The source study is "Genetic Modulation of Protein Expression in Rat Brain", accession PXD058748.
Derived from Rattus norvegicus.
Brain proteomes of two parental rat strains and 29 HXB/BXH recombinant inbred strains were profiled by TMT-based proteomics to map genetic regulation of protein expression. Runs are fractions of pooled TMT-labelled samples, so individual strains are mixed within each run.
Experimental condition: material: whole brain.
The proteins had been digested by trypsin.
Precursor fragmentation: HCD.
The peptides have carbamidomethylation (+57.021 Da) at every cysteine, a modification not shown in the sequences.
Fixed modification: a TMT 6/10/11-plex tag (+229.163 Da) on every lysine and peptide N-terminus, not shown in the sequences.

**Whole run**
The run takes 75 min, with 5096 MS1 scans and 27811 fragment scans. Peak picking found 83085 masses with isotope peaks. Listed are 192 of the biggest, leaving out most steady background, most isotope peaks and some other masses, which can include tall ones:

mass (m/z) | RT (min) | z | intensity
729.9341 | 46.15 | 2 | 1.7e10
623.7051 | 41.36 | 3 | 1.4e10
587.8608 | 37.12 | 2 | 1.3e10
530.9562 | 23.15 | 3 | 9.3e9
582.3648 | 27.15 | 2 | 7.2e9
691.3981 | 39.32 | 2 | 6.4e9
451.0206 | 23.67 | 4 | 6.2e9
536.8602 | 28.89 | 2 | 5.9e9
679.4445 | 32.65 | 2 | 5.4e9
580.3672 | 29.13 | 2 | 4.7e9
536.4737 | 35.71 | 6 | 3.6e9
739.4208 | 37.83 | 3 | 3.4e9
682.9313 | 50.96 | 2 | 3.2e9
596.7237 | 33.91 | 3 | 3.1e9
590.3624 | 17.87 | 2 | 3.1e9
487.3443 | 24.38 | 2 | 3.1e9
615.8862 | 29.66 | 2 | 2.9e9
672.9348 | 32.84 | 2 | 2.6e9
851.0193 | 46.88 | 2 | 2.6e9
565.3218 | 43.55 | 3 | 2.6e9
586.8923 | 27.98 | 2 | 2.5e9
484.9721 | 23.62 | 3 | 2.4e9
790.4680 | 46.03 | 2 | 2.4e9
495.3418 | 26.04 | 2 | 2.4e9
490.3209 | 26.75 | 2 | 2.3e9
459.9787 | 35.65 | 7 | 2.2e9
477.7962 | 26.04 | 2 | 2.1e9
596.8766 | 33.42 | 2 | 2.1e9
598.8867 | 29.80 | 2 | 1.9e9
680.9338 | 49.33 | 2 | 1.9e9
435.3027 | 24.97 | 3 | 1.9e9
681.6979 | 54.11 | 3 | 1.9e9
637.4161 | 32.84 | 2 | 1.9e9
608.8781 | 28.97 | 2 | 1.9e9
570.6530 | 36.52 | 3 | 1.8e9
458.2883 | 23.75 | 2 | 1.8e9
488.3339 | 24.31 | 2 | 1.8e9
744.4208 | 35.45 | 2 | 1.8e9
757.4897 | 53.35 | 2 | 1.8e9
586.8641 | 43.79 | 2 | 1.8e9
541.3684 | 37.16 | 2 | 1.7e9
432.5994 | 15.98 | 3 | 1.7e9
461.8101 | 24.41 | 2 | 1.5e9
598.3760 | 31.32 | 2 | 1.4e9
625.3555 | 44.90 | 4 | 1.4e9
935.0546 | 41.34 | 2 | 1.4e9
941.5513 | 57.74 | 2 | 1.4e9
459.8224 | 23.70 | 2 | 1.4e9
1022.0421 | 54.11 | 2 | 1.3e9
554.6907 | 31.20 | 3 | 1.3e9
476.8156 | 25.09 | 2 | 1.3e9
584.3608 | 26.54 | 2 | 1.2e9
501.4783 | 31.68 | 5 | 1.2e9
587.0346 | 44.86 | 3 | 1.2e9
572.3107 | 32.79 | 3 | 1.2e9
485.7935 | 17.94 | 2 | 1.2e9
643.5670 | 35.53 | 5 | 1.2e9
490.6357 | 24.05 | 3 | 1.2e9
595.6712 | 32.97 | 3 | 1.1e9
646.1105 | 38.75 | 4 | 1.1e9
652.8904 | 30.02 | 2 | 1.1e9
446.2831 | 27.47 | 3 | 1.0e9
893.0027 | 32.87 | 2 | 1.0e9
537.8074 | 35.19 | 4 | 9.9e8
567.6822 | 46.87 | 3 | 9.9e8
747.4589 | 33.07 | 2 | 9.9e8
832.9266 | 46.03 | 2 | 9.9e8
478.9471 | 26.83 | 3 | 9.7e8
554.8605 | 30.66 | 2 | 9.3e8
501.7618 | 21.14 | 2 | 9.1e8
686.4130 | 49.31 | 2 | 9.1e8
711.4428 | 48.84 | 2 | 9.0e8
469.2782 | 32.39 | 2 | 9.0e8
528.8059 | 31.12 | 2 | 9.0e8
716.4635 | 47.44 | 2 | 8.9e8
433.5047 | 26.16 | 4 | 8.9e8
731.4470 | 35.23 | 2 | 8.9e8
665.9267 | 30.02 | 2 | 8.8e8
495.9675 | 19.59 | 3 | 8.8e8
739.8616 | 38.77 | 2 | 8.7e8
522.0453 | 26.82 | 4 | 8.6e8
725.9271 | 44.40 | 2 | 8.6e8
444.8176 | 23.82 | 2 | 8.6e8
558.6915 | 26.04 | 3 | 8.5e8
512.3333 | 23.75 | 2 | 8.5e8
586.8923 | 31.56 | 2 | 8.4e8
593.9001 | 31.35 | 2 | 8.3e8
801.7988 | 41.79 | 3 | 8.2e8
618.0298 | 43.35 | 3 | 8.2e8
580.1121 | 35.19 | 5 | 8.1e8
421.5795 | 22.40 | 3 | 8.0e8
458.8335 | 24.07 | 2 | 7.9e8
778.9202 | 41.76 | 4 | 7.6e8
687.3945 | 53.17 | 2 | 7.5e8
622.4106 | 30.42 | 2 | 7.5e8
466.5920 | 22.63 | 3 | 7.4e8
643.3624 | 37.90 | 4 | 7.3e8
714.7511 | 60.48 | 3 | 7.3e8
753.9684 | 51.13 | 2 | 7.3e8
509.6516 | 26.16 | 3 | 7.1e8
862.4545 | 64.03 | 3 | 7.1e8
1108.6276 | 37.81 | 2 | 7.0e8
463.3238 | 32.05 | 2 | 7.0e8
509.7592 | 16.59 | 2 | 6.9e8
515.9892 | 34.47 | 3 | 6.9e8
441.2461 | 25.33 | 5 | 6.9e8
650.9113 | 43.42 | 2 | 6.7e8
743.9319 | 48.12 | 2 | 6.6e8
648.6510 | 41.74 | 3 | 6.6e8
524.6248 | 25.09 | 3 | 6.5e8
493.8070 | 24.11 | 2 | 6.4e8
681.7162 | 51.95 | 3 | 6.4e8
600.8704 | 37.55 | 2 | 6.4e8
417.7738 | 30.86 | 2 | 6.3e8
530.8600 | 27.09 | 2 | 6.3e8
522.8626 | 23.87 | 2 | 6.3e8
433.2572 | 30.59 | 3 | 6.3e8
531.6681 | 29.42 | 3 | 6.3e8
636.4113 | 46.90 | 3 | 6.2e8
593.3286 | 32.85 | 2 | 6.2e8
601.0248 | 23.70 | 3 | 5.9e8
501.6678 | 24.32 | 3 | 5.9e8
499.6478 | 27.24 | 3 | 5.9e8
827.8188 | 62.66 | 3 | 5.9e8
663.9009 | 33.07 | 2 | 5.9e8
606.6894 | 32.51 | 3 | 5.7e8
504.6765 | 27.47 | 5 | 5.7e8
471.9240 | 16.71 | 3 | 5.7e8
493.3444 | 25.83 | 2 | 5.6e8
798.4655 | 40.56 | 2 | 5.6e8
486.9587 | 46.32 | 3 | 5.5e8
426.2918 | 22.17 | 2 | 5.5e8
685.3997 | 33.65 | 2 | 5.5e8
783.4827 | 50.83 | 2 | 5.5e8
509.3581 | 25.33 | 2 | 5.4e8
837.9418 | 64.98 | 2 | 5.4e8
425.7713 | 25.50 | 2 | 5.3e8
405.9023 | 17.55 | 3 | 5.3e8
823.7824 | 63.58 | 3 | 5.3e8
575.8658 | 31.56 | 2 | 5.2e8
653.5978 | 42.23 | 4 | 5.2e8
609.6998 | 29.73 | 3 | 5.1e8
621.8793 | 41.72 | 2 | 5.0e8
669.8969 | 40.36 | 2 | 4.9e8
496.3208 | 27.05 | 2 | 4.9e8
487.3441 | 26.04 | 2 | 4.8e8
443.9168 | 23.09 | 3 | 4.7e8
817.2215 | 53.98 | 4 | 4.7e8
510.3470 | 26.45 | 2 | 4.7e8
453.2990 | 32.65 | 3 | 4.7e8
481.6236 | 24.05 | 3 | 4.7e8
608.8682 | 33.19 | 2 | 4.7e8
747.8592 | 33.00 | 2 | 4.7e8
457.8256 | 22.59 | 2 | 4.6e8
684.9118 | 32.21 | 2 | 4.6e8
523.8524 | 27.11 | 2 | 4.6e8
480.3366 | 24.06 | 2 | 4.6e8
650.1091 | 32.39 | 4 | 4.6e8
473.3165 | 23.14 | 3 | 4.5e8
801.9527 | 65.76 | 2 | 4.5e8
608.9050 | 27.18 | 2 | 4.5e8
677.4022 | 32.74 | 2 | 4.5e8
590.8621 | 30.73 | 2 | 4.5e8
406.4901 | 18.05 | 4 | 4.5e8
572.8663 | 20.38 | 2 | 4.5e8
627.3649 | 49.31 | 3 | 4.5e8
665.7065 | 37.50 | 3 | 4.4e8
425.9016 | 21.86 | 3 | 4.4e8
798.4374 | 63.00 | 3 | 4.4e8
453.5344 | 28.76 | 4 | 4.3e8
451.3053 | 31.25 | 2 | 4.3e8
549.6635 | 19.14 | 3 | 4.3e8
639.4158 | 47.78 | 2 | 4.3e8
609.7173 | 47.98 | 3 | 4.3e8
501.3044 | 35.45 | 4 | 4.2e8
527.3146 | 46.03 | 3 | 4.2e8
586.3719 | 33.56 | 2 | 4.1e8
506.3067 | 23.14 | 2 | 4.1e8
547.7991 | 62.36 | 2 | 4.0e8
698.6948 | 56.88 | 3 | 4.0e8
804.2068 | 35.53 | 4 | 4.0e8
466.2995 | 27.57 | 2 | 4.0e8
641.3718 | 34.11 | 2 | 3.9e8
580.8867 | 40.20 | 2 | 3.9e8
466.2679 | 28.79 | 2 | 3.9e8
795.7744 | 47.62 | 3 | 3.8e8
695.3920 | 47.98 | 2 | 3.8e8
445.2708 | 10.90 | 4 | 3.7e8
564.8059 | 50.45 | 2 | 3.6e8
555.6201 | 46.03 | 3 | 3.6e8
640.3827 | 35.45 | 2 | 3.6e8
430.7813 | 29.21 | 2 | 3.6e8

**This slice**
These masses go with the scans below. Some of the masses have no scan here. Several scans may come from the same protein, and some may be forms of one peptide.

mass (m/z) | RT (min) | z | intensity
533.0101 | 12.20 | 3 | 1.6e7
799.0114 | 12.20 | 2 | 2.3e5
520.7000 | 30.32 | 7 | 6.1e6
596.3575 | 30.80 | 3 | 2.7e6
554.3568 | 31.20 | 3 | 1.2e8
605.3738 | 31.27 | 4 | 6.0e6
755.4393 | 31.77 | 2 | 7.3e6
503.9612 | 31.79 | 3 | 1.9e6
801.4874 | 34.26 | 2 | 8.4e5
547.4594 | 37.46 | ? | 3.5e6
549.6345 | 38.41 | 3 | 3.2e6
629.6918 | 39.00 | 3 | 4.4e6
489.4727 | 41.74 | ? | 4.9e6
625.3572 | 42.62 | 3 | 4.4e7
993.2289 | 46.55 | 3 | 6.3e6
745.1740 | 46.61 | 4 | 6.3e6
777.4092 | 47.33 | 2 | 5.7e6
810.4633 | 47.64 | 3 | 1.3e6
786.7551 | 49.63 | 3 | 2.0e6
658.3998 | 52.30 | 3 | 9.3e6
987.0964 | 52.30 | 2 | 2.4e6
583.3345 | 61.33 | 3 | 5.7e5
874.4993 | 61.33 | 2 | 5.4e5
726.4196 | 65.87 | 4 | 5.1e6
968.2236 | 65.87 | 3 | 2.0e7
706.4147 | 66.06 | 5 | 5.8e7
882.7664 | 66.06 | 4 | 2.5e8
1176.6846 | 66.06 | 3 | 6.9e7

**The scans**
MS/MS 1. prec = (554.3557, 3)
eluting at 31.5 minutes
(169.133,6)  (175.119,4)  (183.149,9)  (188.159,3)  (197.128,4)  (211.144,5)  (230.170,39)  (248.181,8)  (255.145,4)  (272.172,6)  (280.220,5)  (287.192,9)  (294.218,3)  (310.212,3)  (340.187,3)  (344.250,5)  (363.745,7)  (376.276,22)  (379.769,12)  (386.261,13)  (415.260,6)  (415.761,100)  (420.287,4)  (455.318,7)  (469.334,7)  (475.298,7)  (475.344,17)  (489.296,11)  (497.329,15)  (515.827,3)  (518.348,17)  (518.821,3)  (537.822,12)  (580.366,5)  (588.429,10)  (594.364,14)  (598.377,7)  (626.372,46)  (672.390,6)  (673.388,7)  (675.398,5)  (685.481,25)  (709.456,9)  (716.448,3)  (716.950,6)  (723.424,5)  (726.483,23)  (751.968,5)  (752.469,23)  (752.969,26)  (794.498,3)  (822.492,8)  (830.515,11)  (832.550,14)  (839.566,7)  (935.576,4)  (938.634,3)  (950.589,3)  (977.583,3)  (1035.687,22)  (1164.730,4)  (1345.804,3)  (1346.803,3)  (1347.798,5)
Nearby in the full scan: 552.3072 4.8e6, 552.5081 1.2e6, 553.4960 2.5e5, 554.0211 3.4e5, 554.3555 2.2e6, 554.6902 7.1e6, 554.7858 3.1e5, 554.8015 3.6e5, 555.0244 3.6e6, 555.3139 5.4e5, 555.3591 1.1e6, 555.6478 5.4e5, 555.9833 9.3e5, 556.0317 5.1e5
Interpreted peaks: y1 +R (175.119); y2 +P (272.172); y4 +PK (726.483); y4++ (363.745); y5 +L (839.566); y5++ (420.287); y6 +V (938.634); y7 +P (1035.687); y7++ (518.348); y8 +E (1164.730); b1 +G (287.192); b3 +PL (497.329); b4 +E (626.372); b5 +P (723.424); b6 +V (822.492); b7 +L (935.576); y2-NH3 (255.145); y4-NH3 (709.456); a3 (469.334); a4 (598.377); a6 (794.498); int PVL (310.212); int PLE (340.187); cleaved tag (230.170)
Proposed peptide: GPLEPVLPKPR
Match probability: 99%
Source protein: RanBP-type and C3HC4-type zinc finger-containing protein 1 (Rbck1, Q62921)
Further peaks fit a co-eluting peptide: KQDFPLVK (3+), giving y1 (376.276); y2 (475.344); y3 (588.429); y4 (685.481); b3 (830.515); y5 (832.550); b4 (977.583)

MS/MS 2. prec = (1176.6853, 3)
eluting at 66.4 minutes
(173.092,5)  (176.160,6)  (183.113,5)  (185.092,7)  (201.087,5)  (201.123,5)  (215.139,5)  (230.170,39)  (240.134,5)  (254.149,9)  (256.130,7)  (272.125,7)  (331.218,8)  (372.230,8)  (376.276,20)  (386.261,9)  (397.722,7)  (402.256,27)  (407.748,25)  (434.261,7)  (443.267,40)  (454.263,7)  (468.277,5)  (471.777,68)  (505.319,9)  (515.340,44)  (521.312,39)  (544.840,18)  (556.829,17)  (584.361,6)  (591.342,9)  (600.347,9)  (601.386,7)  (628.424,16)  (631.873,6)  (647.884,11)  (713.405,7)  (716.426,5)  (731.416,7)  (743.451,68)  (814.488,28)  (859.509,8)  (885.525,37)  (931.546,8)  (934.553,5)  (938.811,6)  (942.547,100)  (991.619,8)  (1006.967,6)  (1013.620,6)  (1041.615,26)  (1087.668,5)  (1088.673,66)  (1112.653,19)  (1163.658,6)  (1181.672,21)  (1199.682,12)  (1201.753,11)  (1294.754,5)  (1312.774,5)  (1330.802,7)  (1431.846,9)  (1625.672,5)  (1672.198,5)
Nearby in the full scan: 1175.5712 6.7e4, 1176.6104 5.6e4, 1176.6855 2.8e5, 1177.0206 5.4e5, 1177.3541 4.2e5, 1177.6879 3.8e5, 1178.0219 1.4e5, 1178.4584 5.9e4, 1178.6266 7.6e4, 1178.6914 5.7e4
Interpreted peaks: y1 +K (376.276); y2 +E (505.319); y4 +KE (991.619); y5 +P (1088.673); y5++ (544.840); y6 +I (1201.753); y6++ (601.386); y7 +E (1330.802); y8 +T (1431.846); y8++ (716.426); b1 +T (331.218); b2 +A (402.256); b3 +L (515.340); b4 +L (628.424); b5 +D (743.451); b6 +A (814.488); b7 +A (885.525); b8 +G (942.547); b9 +V (1041.615); b10 +A (1112.653); b11 +S (1199.682); b12 +L (1312.774); b11-H2O (1181.672); b12-H2O (1294.754); a9 (1013.620); int TA (173.092); int SL-H2O (183.113); int AE (201.087); int SL (201.123); int LT (215.139); int AEA (272.125); int PKE (584.361); int PKEE (713.405); cleaved tag (230.170)
Proposed peptide: TALLDAAGVASLLTTAEAVVTEIPKEEK
Match probability: 99%
Source protein: 60 kDa heat shock protein, mitochondrial (Hspd1, P63039)

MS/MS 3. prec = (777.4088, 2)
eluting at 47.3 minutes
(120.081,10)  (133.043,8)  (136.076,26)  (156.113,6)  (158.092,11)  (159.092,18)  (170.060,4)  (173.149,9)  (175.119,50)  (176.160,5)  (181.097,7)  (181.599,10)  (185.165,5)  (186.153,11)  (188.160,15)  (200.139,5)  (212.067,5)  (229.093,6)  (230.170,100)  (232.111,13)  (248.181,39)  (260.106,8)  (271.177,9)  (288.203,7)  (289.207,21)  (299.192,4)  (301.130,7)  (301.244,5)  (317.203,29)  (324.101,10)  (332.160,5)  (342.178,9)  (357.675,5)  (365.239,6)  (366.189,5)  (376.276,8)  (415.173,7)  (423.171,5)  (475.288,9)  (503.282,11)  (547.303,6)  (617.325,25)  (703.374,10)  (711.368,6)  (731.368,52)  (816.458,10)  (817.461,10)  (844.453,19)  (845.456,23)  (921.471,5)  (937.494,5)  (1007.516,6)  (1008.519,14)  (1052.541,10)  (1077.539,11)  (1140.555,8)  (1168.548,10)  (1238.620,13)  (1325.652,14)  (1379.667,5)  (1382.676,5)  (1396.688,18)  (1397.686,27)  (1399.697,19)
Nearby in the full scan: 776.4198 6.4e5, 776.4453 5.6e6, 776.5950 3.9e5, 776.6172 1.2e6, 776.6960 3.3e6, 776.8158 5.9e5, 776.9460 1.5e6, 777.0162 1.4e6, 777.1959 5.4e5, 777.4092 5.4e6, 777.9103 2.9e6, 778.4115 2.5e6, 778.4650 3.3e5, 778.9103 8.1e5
Interpreted peaks: y1 +R (175.119); y2 +L (288.203); y4 +CV (547.303); y7 +NLY (937.494); b1 +S (317.203); b2 +W (503.282); b3 +N (617.325); b4 +N (731.368); b5 +L (844.453); b6 +Y (1007.516); y1-NH3 (158.092); y2-NH3 (271.177); a1 (289.207); a2 (475.288); a4 (703.374); a5 (816.458); int NNL (342.178); int WNN (415.173); int YCV (423.171); imm. C(cam) (133.043); imm. Y (136.076); imm. W (159.092); cleaved tag (230.170)
Proposed peptide: SWNNLYCVLR
Match probability: 99%
Source protein: Spectrin beta chain (LOC314251, A6HCB4)

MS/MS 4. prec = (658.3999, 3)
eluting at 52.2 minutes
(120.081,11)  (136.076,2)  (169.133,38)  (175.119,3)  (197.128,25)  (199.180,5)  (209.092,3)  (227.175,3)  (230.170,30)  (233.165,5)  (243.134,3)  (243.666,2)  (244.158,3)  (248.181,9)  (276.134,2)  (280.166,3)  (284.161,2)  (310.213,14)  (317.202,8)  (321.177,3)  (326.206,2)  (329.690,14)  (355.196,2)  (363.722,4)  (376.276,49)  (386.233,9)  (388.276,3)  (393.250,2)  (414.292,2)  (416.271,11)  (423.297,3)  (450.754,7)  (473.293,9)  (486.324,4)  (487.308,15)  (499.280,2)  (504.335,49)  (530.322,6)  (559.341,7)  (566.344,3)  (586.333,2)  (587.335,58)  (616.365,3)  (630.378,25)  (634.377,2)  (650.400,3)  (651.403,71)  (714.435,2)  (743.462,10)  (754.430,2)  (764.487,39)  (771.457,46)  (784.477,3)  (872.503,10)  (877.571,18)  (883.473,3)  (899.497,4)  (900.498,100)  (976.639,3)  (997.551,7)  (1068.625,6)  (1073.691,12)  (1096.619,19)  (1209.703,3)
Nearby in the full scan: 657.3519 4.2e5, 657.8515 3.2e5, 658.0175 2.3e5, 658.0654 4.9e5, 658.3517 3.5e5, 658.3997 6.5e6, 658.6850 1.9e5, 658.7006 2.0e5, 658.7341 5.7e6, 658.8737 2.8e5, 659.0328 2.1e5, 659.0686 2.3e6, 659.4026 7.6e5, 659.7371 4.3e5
Interpreted peaks: y1 +K (376.276); y2 +Q (504.335); y3 +F (651.403); y3++ (326.206); y4 +L (764.487); y5 +I (877.571); y6 +V (976.639); y7 +P (1073.691); b1 +S (317.202); b2 +V (416.271); b3 +G (473.293); b4 +N (587.335); b6 +AI (771.457); b7 +E (900.498); b8 +P (997.551); b9 +V (1096.619); b10 +I (1209.703); y2-H2O (486.324); y2-NH3 (487.308); y2-NH3++ (244.158); y3-NH3 (634.377); b6-NH3 (754.430); b7-NH3 (883.473); a2 (388.276); a4 (559.341); a6 (743.462); a7 (872.503); a9 (1068.625); int PV-CO (169.133); int PV (197.128); int IL-CO (199.180); int IL (227.175); int IE (243.134); int FQ (276.134); int PVI (310.213); int PVIL (423.297); imm. F (120.081); cleaved tag (230.170)
Proposed peptide: SVGNAIEPVILFQK
Match probability: 99%
Source protein: Microtubule-associated protein 1B (Map1b, P15205)

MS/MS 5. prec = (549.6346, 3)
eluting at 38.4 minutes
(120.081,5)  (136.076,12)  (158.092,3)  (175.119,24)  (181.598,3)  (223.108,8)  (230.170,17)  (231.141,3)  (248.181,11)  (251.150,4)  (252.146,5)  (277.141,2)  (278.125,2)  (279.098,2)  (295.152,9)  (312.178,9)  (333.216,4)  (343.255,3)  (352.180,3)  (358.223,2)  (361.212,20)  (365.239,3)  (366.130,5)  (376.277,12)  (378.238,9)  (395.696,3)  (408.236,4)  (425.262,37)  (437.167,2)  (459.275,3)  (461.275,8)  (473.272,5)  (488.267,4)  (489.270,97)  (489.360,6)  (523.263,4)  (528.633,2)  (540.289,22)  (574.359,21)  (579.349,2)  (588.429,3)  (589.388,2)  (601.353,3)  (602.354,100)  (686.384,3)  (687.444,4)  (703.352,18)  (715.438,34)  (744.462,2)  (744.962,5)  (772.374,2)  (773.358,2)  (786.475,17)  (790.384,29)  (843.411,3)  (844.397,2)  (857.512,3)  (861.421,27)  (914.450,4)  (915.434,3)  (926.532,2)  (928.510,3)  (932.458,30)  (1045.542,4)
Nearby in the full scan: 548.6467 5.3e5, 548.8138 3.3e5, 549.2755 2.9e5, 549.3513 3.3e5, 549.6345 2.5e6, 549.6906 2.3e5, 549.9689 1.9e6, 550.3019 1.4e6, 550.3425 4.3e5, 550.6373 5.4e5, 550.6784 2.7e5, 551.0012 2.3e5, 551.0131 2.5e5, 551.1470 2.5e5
Interpreted peaks: y1 +R (175.119); y2 +H (312.178); y3 +L (425.262); y4 +D (540.289); y5 +Y (703.352); y5++ (352.180); y6 +S (790.384); y6++ (395.696); y7 +A (861.421); y8 +A (932.458); y9 +L (1045.542); b1 +M (361.212); b2 +Q (489.270); b3 +L (602.354); b4 +L (715.438); b5 +A (786.475); b6 +A (857.512); y1-NH3 (158.092); y2-NH3 (295.152); y3-NH3 (408.236); y4-NH3 (523.263); y6-H2O (772.374); y6-NH3 (773.358); y7-H2O (843.411); y7-NH3 (844.397); y8-H2O (914.450); y8-NH3 (915.434); b7-H2O (926.532); a1 (333.216); a2 (461.275); a3 (574.359); a4 (687.444); int LH (251.150); int YD (279.098); int SYD (366.130); int ASYD (437.167); imm. Y (136.076); cleaved tag (230.170)
Proposed peptide: MQLLAASYDLHR
Match probability: 99%
Source protein: Spectrin beta chain (LOC314251, A6HCB4)

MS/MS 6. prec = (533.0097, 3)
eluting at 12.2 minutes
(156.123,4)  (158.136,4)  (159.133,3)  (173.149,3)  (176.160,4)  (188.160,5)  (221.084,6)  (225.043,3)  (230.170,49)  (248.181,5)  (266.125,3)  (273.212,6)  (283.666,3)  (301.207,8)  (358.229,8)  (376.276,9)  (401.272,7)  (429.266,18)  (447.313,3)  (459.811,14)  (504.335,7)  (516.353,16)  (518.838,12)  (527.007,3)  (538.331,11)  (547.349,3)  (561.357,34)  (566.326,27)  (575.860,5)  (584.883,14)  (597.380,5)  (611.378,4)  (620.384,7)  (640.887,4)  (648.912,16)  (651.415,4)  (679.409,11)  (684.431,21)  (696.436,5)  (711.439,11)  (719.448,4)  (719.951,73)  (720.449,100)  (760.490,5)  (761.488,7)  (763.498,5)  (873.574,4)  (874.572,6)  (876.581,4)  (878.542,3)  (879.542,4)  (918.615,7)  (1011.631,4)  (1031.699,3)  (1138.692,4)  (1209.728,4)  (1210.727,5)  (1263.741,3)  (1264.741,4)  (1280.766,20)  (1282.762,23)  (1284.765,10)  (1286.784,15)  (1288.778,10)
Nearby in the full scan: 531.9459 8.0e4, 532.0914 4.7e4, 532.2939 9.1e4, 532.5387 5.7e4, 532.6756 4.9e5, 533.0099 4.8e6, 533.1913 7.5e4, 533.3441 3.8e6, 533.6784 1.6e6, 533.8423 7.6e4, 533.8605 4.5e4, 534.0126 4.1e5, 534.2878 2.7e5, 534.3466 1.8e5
Interpreted peaks: y1 +K (376.276); y2 +A (447.313); y3 +G (504.335); y4 +G (561.357); y5 +K (918.615); y5++ (459.811); y6 +L (1031.699); y6++ (516.353); y7++ +H (584.883); y9++ +GA (648.912); b1 +A (301.207); b2 +G (358.229); b3 +A (429.266); b4 +H (566.326); b4++ (283.666); b5 +L (679.409); b6++ +K (518.838); b7++ +G (547.349); b8++ +G (575.860); b9++ +A (611.378); a1 (273.212); a3 (401.272); a4 (538.331); a5 (651.415); parent-H2O+++ (527.007); int GAH (266.125); cleaved tag (230.170)
Proposed peptide: AGAHLKGGAK
Match probability: 99%
Source protein: Glyceraldehyde-3-phosphate dehydrogenase (Gapdh, P04797)

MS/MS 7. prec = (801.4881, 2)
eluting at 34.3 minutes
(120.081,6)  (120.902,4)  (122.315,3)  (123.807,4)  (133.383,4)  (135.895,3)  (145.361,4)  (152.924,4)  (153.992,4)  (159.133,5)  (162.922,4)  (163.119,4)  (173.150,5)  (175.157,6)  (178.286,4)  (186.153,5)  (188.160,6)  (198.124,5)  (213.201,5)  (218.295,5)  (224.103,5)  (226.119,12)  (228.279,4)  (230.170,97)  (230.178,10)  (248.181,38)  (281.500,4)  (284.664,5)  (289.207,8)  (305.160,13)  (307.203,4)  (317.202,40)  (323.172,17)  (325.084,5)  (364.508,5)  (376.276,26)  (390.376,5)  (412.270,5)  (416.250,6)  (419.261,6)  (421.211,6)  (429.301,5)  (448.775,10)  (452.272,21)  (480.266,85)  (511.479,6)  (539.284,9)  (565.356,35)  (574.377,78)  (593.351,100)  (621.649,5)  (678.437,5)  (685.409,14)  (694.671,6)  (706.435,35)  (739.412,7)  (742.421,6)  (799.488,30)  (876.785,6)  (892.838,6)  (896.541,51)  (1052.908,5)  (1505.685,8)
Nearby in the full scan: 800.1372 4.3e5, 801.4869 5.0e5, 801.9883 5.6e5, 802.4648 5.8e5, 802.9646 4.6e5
Interpreted peaks: y1 +K (376.276); y3 +PT (574.377); y5 +PQ (799.488); y6 +P (896.541); y6++ (448.775); b1 +S (317.202); b2 +Y (480.266); b3 +L (593.351); b4 +L (706.435); y4-NH3 (685.409); a1 (289.207); a2 (452.272); a3 (565.356); a4 (678.437); int PQ-CO (198.124); int PQ (226.119); int PPQ (323.172); cleaved tag (230.170)
Proposed peptide: SYLLPPQPTK
Match probability: 99%
Source protein: RCAN family member 3 (Rcan3, F7ENE7)

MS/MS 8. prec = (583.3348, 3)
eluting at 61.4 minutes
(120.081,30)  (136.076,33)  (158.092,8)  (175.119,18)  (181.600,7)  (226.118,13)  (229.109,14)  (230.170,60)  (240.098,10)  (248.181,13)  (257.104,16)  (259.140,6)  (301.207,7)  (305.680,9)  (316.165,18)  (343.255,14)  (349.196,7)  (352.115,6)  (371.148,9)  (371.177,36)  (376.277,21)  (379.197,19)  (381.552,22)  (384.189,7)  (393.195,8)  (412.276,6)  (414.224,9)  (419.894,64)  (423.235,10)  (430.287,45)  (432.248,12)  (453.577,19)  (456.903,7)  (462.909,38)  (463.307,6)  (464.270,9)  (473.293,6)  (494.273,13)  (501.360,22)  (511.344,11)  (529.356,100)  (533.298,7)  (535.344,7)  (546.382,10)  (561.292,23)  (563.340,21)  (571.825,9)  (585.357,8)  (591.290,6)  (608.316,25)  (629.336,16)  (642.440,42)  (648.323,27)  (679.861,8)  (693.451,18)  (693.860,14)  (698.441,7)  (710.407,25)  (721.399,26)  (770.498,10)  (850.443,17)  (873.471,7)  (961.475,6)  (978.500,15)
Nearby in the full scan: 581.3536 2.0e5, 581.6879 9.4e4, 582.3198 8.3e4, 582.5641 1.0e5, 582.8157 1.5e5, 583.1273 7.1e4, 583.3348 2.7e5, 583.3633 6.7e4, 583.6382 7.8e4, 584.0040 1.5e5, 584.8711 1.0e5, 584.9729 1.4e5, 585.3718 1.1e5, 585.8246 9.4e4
Interpreted peaks: y1 +R (175.119); y3 +FT (423.235); y4 +A (494.273); y5 +N (608.316); y6 +L (721.399); y7 +E (850.443); y8 +Q (978.500); b1 +L (343.255); b2 +S (430.287); b3 +V (529.356); b4 +L (642.440); b5 +Q (770.498); y1-NH3 (158.092); y2-NH3 (259.140); y5-NH3 (591.290); y8-NH3 (961.475); b2-H2O (412.276); b3-H2O (511.344); a3 (501.360); imm. F (120.081); cleaved tag (230.170)
Proposed peptide: LSVLQQELNAFTR
Match probability: 99%
Source protein: Microtubule crosslinking factor 2 (Mtcl2, A0A8I5ZZ05)

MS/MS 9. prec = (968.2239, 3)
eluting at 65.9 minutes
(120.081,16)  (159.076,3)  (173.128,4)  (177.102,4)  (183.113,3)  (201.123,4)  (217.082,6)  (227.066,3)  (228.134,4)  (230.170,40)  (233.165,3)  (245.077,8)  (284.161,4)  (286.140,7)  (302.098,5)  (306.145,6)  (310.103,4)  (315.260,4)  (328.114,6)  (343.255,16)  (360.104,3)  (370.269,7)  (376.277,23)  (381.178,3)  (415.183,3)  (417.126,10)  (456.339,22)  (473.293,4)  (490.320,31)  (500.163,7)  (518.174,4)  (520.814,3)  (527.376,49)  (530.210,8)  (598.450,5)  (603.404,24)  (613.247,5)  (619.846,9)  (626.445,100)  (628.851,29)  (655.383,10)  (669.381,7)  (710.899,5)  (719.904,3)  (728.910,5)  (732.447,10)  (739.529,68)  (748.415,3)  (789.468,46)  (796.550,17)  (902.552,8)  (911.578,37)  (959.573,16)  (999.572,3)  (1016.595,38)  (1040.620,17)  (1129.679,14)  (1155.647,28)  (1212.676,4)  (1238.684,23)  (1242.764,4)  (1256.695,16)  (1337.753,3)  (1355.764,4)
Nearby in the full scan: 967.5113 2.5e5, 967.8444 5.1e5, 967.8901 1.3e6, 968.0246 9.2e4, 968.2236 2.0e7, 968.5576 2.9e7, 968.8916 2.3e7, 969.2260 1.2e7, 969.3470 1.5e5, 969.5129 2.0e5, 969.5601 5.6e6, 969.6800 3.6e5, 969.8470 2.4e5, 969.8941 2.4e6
Interpreted peaks: y1 +K (376.277); y2 +N (490.320); y3 +L (603.404); y4 +E (732.447); y5 +G (789.468); y6 +I (902.552); y7 +G (959.573); y8 +G (1016.595); y9 +L (1129.679); y10 +L (1242.764); b1 +L (343.255); b2 +I (456.339); b3 +A (527.376); b4 +V (626.445); b5 +I (739.529); b6 +G (796.550); b7 +D (911.578); b8 +E (1040.620); b9 +D (1155.647); b10 +T (1256.695); b11 +V (1355.764); y2-NH3 (473.293); y8-NH3 (999.572); b10-H2O (1238.684); b11-H2O (1337.753); a1 (315.260); a4 (598.450); int TG (159.076); int TV-CO (173.128); int TV-H2O (183.113); int TV (201.123); int DT (217.082); int DE-H2O (227.066); int LN (228.134); int DE (245.077); int IGD (286.140); int GDE (302.098); int TGF (306.145); int DED (360.104); int IGDE (415.183); int GDED (417.126); imm. F (120.081); cleaved tag (230.170)
Proposed peptide: LIAVIGDEDTVTGFLLGGIGELNK
Match probability: 99%
Source protein: V-type proton ATPase subunit F (Atp6v1f, P50408)

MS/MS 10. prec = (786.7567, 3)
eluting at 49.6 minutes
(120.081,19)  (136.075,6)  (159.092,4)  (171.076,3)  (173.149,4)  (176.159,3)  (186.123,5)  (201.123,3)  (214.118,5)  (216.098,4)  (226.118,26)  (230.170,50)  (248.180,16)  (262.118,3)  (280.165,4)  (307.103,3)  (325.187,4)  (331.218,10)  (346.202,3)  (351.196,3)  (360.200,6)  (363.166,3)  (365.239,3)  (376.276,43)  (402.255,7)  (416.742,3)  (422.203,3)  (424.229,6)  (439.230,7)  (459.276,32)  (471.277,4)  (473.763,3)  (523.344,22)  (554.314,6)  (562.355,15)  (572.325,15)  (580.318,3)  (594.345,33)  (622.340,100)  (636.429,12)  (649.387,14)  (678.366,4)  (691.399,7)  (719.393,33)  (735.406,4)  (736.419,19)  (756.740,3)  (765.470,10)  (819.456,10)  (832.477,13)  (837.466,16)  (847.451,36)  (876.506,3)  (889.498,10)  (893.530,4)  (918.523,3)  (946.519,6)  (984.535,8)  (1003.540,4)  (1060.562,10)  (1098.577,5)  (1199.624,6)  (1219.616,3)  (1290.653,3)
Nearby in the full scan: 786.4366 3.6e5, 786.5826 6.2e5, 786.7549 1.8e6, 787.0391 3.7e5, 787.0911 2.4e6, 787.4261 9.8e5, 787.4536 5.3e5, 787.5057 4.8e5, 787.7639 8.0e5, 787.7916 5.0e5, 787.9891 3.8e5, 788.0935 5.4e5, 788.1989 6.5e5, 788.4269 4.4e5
Interpreted peaks: y1 +K (376.276); y2 +W (562.355); y3 +S (649.387); y4 +S (736.419); y5 +T (837.466); y6 +F (984.535); y7 +N (1098.577); y8 +T (1199.624); b1 +T (331.218); b2 +A (402.255); b3 +G (459.276); b4 +Y (622.340); b5 +P (719.393); b6 +Q (847.451); b7 +V (946.519); b8 +N (1060.562); y4-NH3++ (360.200); y5-H2O (819.456); a4 (594.345); a5 (691.399); a7 (918.523); int VN-CO (186.123); int VT (201.123); int VN (214.118); int TN (216.098); int PQ (226.118); int NF (262.118); int PQV (325.187); int TNF (363.166); int PQVN (439.230); imm. F (120.081); imm. Y (136.075); imm. W (159.092); cleaved tag (230.170)
Proposed peptide: TAGYPQVNVTNFTSSWK
Match probability: 99%
Source protein: Spectrin beta chain (LOC314251, A6HCB4)

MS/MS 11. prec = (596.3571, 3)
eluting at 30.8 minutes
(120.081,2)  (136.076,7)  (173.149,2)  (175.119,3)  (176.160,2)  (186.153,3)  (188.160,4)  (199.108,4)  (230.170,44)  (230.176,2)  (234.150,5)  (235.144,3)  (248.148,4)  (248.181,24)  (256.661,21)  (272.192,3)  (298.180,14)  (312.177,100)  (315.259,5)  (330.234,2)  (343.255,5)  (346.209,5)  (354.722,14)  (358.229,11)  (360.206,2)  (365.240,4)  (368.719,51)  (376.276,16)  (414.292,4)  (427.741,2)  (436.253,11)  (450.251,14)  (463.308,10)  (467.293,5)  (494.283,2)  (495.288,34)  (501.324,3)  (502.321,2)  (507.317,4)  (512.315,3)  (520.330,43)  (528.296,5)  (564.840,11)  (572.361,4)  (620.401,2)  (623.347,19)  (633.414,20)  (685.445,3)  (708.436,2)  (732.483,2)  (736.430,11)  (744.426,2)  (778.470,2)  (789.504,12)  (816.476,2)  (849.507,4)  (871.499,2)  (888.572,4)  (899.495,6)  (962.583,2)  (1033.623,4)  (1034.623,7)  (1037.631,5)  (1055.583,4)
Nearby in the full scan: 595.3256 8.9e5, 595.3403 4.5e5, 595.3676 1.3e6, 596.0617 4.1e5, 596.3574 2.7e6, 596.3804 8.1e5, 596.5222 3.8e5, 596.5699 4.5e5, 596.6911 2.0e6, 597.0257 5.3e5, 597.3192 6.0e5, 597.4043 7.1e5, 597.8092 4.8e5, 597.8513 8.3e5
Interpreted peaks: y1 +K (376.276); y2 +S (463.308); y3 +G (520.330); y4 +L (633.414); y5 +V (732.483); y6 +G (789.504); y7 +V (888.572); b1 +Q (358.229); b2 +H (495.288); b2++ (248.148); b3 +Q (623.347); b3++ (312.177); b4 +L (736.430); b4++ (368.719); b5 +Y (899.495); b5++ (450.251); b7 +VG (1055.583); b7++ (528.296); y3-H2O (502.321); y8-H2O (1033.623); b4-NH3++ (360.206); a1 (330.234); a2 (467.293); a4 (708.436); a5 (871.499); imm. Y (136.076); cleaved tag (230.170)
Proposed peptide: QHQLYVGVLGSK
Match probability: 99%
Source protein: N(G),N(G)-dimethylarginine dimethylaminohydrolase 1 (Ddah1, O08557)

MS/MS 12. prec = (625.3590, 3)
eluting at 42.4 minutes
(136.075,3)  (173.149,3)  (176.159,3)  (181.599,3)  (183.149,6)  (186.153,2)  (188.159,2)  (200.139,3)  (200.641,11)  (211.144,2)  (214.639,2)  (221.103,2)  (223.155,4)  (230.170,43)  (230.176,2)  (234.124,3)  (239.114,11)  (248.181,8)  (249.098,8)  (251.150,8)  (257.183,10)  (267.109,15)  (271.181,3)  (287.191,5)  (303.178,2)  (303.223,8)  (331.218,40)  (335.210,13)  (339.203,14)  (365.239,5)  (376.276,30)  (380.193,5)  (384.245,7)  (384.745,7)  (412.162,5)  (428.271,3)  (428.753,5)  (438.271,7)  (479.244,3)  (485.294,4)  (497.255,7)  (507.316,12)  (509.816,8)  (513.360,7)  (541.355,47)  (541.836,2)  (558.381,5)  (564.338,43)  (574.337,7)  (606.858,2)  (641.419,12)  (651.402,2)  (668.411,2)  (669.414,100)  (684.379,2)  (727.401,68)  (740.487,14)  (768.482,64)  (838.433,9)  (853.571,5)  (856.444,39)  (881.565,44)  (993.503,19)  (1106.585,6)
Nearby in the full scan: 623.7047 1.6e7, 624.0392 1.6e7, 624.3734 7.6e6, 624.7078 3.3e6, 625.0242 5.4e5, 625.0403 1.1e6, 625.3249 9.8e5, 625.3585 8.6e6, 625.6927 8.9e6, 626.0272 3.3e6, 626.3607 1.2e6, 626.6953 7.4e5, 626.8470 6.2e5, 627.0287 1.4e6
Interpreted peaks: y1 +K (376.276); y2 +M (507.316); y3 +G (564.338); y4 +Y (727.401); y5 +E (856.444); y6 +H (993.503); y6++ (497.255); y7 +L (1106.585); b1 +T (331.218); b2 +P (428.271); b3 +I (541.355); b4 +Q (669.414); b5 +V (768.482); b6 +L (881.565); b7++ +H (509.816); b8++ +E (574.337); b10++ +YG (684.379); y5-H2O (838.433); b4-H2O (651.402); a1 (303.223); a3 (513.360); a4 (641.419); a5 (740.487); a6 (853.571); int PI-CO (183.149); int PI (211.144); int LH-CO (223.155); int HE-CO (239.114); int HE-H2O (249.098); int LH (251.150); int HE (267.109); int PIQ (339.203); int LHE (380.193); int PIQV (438.271); imm. Y (136.075); cleaved tag (230.170)
Proposed peptide: TPIQVLHEYGMK
Match probability: 99%
Source protein: Interferon-inducible double-stranded RNA-dependent protein kinase activator A (Prkra, G3V7J2)

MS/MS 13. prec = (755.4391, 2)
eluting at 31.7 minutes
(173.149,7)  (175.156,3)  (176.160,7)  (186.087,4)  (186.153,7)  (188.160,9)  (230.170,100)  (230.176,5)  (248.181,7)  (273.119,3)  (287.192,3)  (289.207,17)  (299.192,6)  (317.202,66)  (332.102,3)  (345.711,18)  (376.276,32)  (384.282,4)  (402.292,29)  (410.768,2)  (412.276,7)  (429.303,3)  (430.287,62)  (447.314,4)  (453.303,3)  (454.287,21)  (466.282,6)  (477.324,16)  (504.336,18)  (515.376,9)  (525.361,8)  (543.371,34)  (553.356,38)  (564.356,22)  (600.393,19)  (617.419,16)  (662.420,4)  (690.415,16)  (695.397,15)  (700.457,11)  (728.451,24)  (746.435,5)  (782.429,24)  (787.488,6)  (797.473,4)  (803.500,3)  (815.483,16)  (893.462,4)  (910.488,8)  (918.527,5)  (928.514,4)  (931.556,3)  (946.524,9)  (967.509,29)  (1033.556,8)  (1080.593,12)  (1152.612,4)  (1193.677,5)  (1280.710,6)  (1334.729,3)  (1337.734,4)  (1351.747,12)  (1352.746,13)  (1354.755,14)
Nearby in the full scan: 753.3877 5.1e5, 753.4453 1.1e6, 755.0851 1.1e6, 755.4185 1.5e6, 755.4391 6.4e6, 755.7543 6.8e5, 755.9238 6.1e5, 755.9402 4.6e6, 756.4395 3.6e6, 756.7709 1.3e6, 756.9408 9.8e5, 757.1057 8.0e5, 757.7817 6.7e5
Interpreted peaks: y1 +K (376.276); y2 +T (477.324); y3 +S (564.356); y4 +M (695.397); y5 +S (782.429); y6 +Q (910.488); y7 +G (967.509); y8 +L (1080.593); y9 +L (1193.677); b1 +S (317.202); b2 +L (430.287); b3 +L (543.371); b4 +G (600.393); b5 +Q (728.451); b6 +S (815.483); b7 +M (946.524); b8 +S (1033.556); y6-NH3 (893.462); b2-H2O (412.276); b3-H2O (525.361); b6-H2O (797.473); b7-H2O (928.514); a1 (289.207); a2 (402.292); a3 (515.376); a5 (700.457); a6 (787.488); a7 (918.527); parent-H2O++ (746.435); int GQ (186.087); int GQS (273.119); cleaved tag (230.170)
Proposed peptide: SLLGQSMSTK
Match probability: 99%
Source protein: Trafficking protein particle complex subunit 9 (Trappc9, E9PU02)

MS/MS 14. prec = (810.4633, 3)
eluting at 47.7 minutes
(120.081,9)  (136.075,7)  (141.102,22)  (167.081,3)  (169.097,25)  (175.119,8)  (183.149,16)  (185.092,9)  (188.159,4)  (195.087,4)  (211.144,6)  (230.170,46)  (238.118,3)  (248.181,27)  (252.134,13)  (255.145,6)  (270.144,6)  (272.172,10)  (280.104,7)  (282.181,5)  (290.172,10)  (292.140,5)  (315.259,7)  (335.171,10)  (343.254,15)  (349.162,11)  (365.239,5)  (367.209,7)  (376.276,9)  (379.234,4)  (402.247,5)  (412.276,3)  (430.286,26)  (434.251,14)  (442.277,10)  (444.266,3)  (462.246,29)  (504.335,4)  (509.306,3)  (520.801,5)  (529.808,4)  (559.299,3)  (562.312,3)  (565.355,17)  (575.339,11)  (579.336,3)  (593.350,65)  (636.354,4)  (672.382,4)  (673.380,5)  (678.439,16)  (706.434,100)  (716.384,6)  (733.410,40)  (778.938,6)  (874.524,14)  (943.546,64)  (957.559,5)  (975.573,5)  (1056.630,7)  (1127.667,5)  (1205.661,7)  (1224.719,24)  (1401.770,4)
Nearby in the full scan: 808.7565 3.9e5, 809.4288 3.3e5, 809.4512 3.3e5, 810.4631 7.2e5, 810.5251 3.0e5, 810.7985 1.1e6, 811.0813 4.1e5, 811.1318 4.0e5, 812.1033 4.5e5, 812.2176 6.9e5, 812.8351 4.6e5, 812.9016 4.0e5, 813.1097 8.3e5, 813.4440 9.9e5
Interpreted peaks: y1 +R (175.119); y2 +P (272.172); y4 +GL (442.277); y5 +H (579.336); y5++ (290.172); y6 +G (636.354); y7 +P (733.410); y7++ (367.209); y9 +PI (943.546); y10 +L (1056.630); y11 +A (1127.667); y12 +P (1224.719); b1 +L (343.254); b2 +S (430.286); b3 +Y (593.350); b4 +L (706.434); b6 +PA (874.524); b7 +T (975.573); b9 +TE (1205.661); y2-NH3 (255.145); y5-NH3 (562.312); y7-NH3 (716.384); b2-H2O (412.276); b3-H2O (575.339); b7-H2O (957.559); a1 (315.259); a3 (565.355); a4 (678.439); int PA-CO (141.102); int PA (169.097); int LP-CO (183.149); int GH (195.087); int LP (211.144); int PAT-H2O (252.134); int PAT (270.144); int LPA (282.181); int PGH (292.140); int PGHG (349.162); int PALP (379.234); int PGHGL (462.246); int PIPGHG (559.299); imm. Y (136.075); cleaved tag (230.170)
Proposed peptide: LSYLPATTEPALPIPGHGLPR
Match probability: 99%
Source protein: sphingosine kinase (Sphk2, A6JB73)

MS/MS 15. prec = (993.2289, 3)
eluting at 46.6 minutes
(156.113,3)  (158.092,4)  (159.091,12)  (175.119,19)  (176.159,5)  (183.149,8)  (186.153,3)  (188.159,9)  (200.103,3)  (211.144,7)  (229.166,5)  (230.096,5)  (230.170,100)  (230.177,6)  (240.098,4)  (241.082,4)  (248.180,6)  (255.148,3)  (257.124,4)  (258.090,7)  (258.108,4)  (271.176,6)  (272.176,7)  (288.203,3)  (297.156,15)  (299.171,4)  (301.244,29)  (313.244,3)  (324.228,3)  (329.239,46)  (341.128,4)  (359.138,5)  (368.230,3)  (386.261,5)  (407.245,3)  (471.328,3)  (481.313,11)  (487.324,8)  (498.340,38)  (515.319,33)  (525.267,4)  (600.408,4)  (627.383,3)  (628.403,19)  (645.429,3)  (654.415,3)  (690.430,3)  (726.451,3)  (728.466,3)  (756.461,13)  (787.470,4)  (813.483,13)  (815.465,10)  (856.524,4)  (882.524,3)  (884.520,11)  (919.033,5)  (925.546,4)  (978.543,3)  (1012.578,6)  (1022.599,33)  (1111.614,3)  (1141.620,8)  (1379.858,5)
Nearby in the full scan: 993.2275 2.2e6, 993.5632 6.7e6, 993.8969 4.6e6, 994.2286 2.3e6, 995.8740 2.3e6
Interpreted peaks: y1 +R (175.119); y2 +L (288.203); y4 +PL (498.340); y5 +E (627.383); y6 +V (726.451); y8 +AQ (925.546); y9 +P (1022.599); y10 +K (1379.858); y10++ (690.430); y14++ (919.033); y18++ (1111.614); b1 +V (329.239); b2 +W (515.319); b3 +L (628.403); b4 +Q (756.461); b5 +G (813.483); b6 +A (884.520); b7 +Q (1012.578); b8 +E (1141.620); b13++ (978.543); y1-NH3 (158.092); y2-NH3 (271.176); y4-NH3 (481.313); a1 (301.244); a2 (487.324); a3 (600.408); a4 (728.466); a6 (856.524); int PL-CO (183.149); int AQ (200.103); int PL (211.144); int PC-CO (230.096); int QE-H2O (240.098); int QGA (257.124); int PC (258.090); int QE (258.108); int PAQ (297.156); int LQG (299.171); int PLL (324.228); int PCT-H2O (341.128); int PCT (359.138); int PAQVE (525.267); int KPAQ (654.415); int PCTVK (815.465); imm. W (159.091); cleaved tag (230.170)
Proposed peptide: VWLQGAQEPCTVKPAQVEPLLR
Match probability: 99%
Source protein: Nicotinate phosphoribosyltransferase (Naprt, Q6XQN1)

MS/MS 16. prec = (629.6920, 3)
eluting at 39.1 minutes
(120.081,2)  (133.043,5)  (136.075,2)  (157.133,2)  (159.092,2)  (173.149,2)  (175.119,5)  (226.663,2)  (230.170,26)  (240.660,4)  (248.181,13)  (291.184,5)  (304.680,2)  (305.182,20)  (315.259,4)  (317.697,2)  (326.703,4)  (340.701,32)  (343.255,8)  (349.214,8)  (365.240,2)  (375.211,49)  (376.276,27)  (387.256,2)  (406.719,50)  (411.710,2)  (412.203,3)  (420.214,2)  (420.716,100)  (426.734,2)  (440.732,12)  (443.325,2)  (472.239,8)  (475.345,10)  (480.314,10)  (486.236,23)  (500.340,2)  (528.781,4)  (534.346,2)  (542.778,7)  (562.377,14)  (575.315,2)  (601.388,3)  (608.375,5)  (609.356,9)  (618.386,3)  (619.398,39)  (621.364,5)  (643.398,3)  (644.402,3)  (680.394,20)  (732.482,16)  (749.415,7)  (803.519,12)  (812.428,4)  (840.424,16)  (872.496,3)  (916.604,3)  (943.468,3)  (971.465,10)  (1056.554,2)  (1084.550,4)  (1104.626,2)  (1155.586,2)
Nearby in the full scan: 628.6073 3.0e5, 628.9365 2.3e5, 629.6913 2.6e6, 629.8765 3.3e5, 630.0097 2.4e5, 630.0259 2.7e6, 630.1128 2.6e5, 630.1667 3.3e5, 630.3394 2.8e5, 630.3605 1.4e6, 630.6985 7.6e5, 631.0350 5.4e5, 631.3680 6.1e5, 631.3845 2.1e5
Interpreted peaks: y1 +K (376.276); y2 +V (475.345); y3 +S (562.377); y4 +G (619.398); y5 +L (732.482); y6 +A (803.519); y7 +L (916.604); b1 +I (343.255); b2 +H (480.314); b2++ (240.660); b3 +E (609.356); b3++ (305.182); b4 +A (680.394); b4++ (340.701); b5 +C (840.424); b5++ (420.716); b6 +M (971.465); b6++ (486.236); b7 +L (1084.550); b7++ (542.778); b8 +A (1155.586); y4-H2O (601.388); b5-H2O++ (411.710); a1 (315.259); a5 (812.428); a6 (943.468); a7 (1056.554); imm. C(cam) (133.043); cleaved tag (230.170)
Proposed peptide: IHEACMLALGSVK
Match probability: 99%
Source protein: Importin 9 (Ipo9, D4A857)

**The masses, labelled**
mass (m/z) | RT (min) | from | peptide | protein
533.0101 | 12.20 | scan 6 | AGAHLKGGAK | Gapdh
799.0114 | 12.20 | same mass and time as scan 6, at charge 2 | AGAHLKGGAK | Gapdh
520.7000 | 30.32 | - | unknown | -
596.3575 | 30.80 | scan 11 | QHQLYVGVLGSK | Ddah1
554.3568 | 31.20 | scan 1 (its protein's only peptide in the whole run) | GPLEPVLPKPR | Rbck1 (rests on one peptide)
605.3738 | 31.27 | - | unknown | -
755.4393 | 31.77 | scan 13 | SLLGQSMSTK | Trappc9
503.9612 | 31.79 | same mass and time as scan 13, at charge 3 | SLLGQSMSTK | Trappc9
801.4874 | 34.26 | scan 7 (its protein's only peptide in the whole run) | SYLLPPQPTK | Rcan3 (rests on one peptide)
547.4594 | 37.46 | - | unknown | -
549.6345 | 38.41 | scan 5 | MQLLAASYDLHR | Spectrin beta chain (A6HCB4)
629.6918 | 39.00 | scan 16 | IHEACMLALGSVK | Ipo9
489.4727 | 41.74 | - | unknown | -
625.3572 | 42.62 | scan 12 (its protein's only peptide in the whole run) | TPIQVLHEYGMK | Prkra (rests on one peptide)
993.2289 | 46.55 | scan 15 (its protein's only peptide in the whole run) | VWLQGAQEPCTVKPAQVEPLLR | Naprt (rests on one peptide)
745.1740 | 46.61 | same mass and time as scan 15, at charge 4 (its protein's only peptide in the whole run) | VWLQGAQEPCTVKPAQVEPLLR | Naprt (rests on one peptide)
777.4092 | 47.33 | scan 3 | SWNNLYCVLR | Spectrin beta chain (A6HCB4)
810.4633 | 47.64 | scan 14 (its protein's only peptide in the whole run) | LSYLPATTEPALPIPGHGLPR | Sphk2 (rests on one peptide)
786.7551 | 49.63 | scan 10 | TAGYPQVNVTNFTSSWK | Spectrin beta chain (A6HCB4)
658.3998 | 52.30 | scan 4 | SVGNAIEPVILFQK | Map1b
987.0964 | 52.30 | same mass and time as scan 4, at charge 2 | SVGNAIEPVILFQK | Map1b
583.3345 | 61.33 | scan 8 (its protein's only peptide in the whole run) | LSVLQQELNAFTR | Mtcl2 (rests on one peptide)
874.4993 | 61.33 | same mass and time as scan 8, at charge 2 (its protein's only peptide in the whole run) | LSVLQQELNAFTR | Mtcl2 (rests on one peptide)
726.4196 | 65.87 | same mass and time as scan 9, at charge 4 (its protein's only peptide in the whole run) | LIAVIGDEDTVTGFLLGGIGELNK | Atp6v1f (rests on one peptide)
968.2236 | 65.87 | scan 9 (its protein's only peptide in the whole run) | LIAVIGDEDTVTGFLLGGIGELNK | Atp6v1f (rests on one peptide)
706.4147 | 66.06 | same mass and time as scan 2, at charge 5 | TALLDAAGVASLLTTAEAVVTEIPKEEK | Hspd1
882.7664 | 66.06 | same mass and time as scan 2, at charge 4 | TALLDAAGVASLLTTAEAVVTEIPKEEK | Hspd1
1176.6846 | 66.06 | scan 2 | TALLDAAGVASLLTTAEAVVTEIPKEEK | Hspd1

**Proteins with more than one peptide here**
- Scans 3, 5 and 10: 3 peptides of Spectrin beta chain (LOC314251, A6HCB4). These scans cover residues 187-203, 1800-1811 and 2221-2230 of its 2347 residues.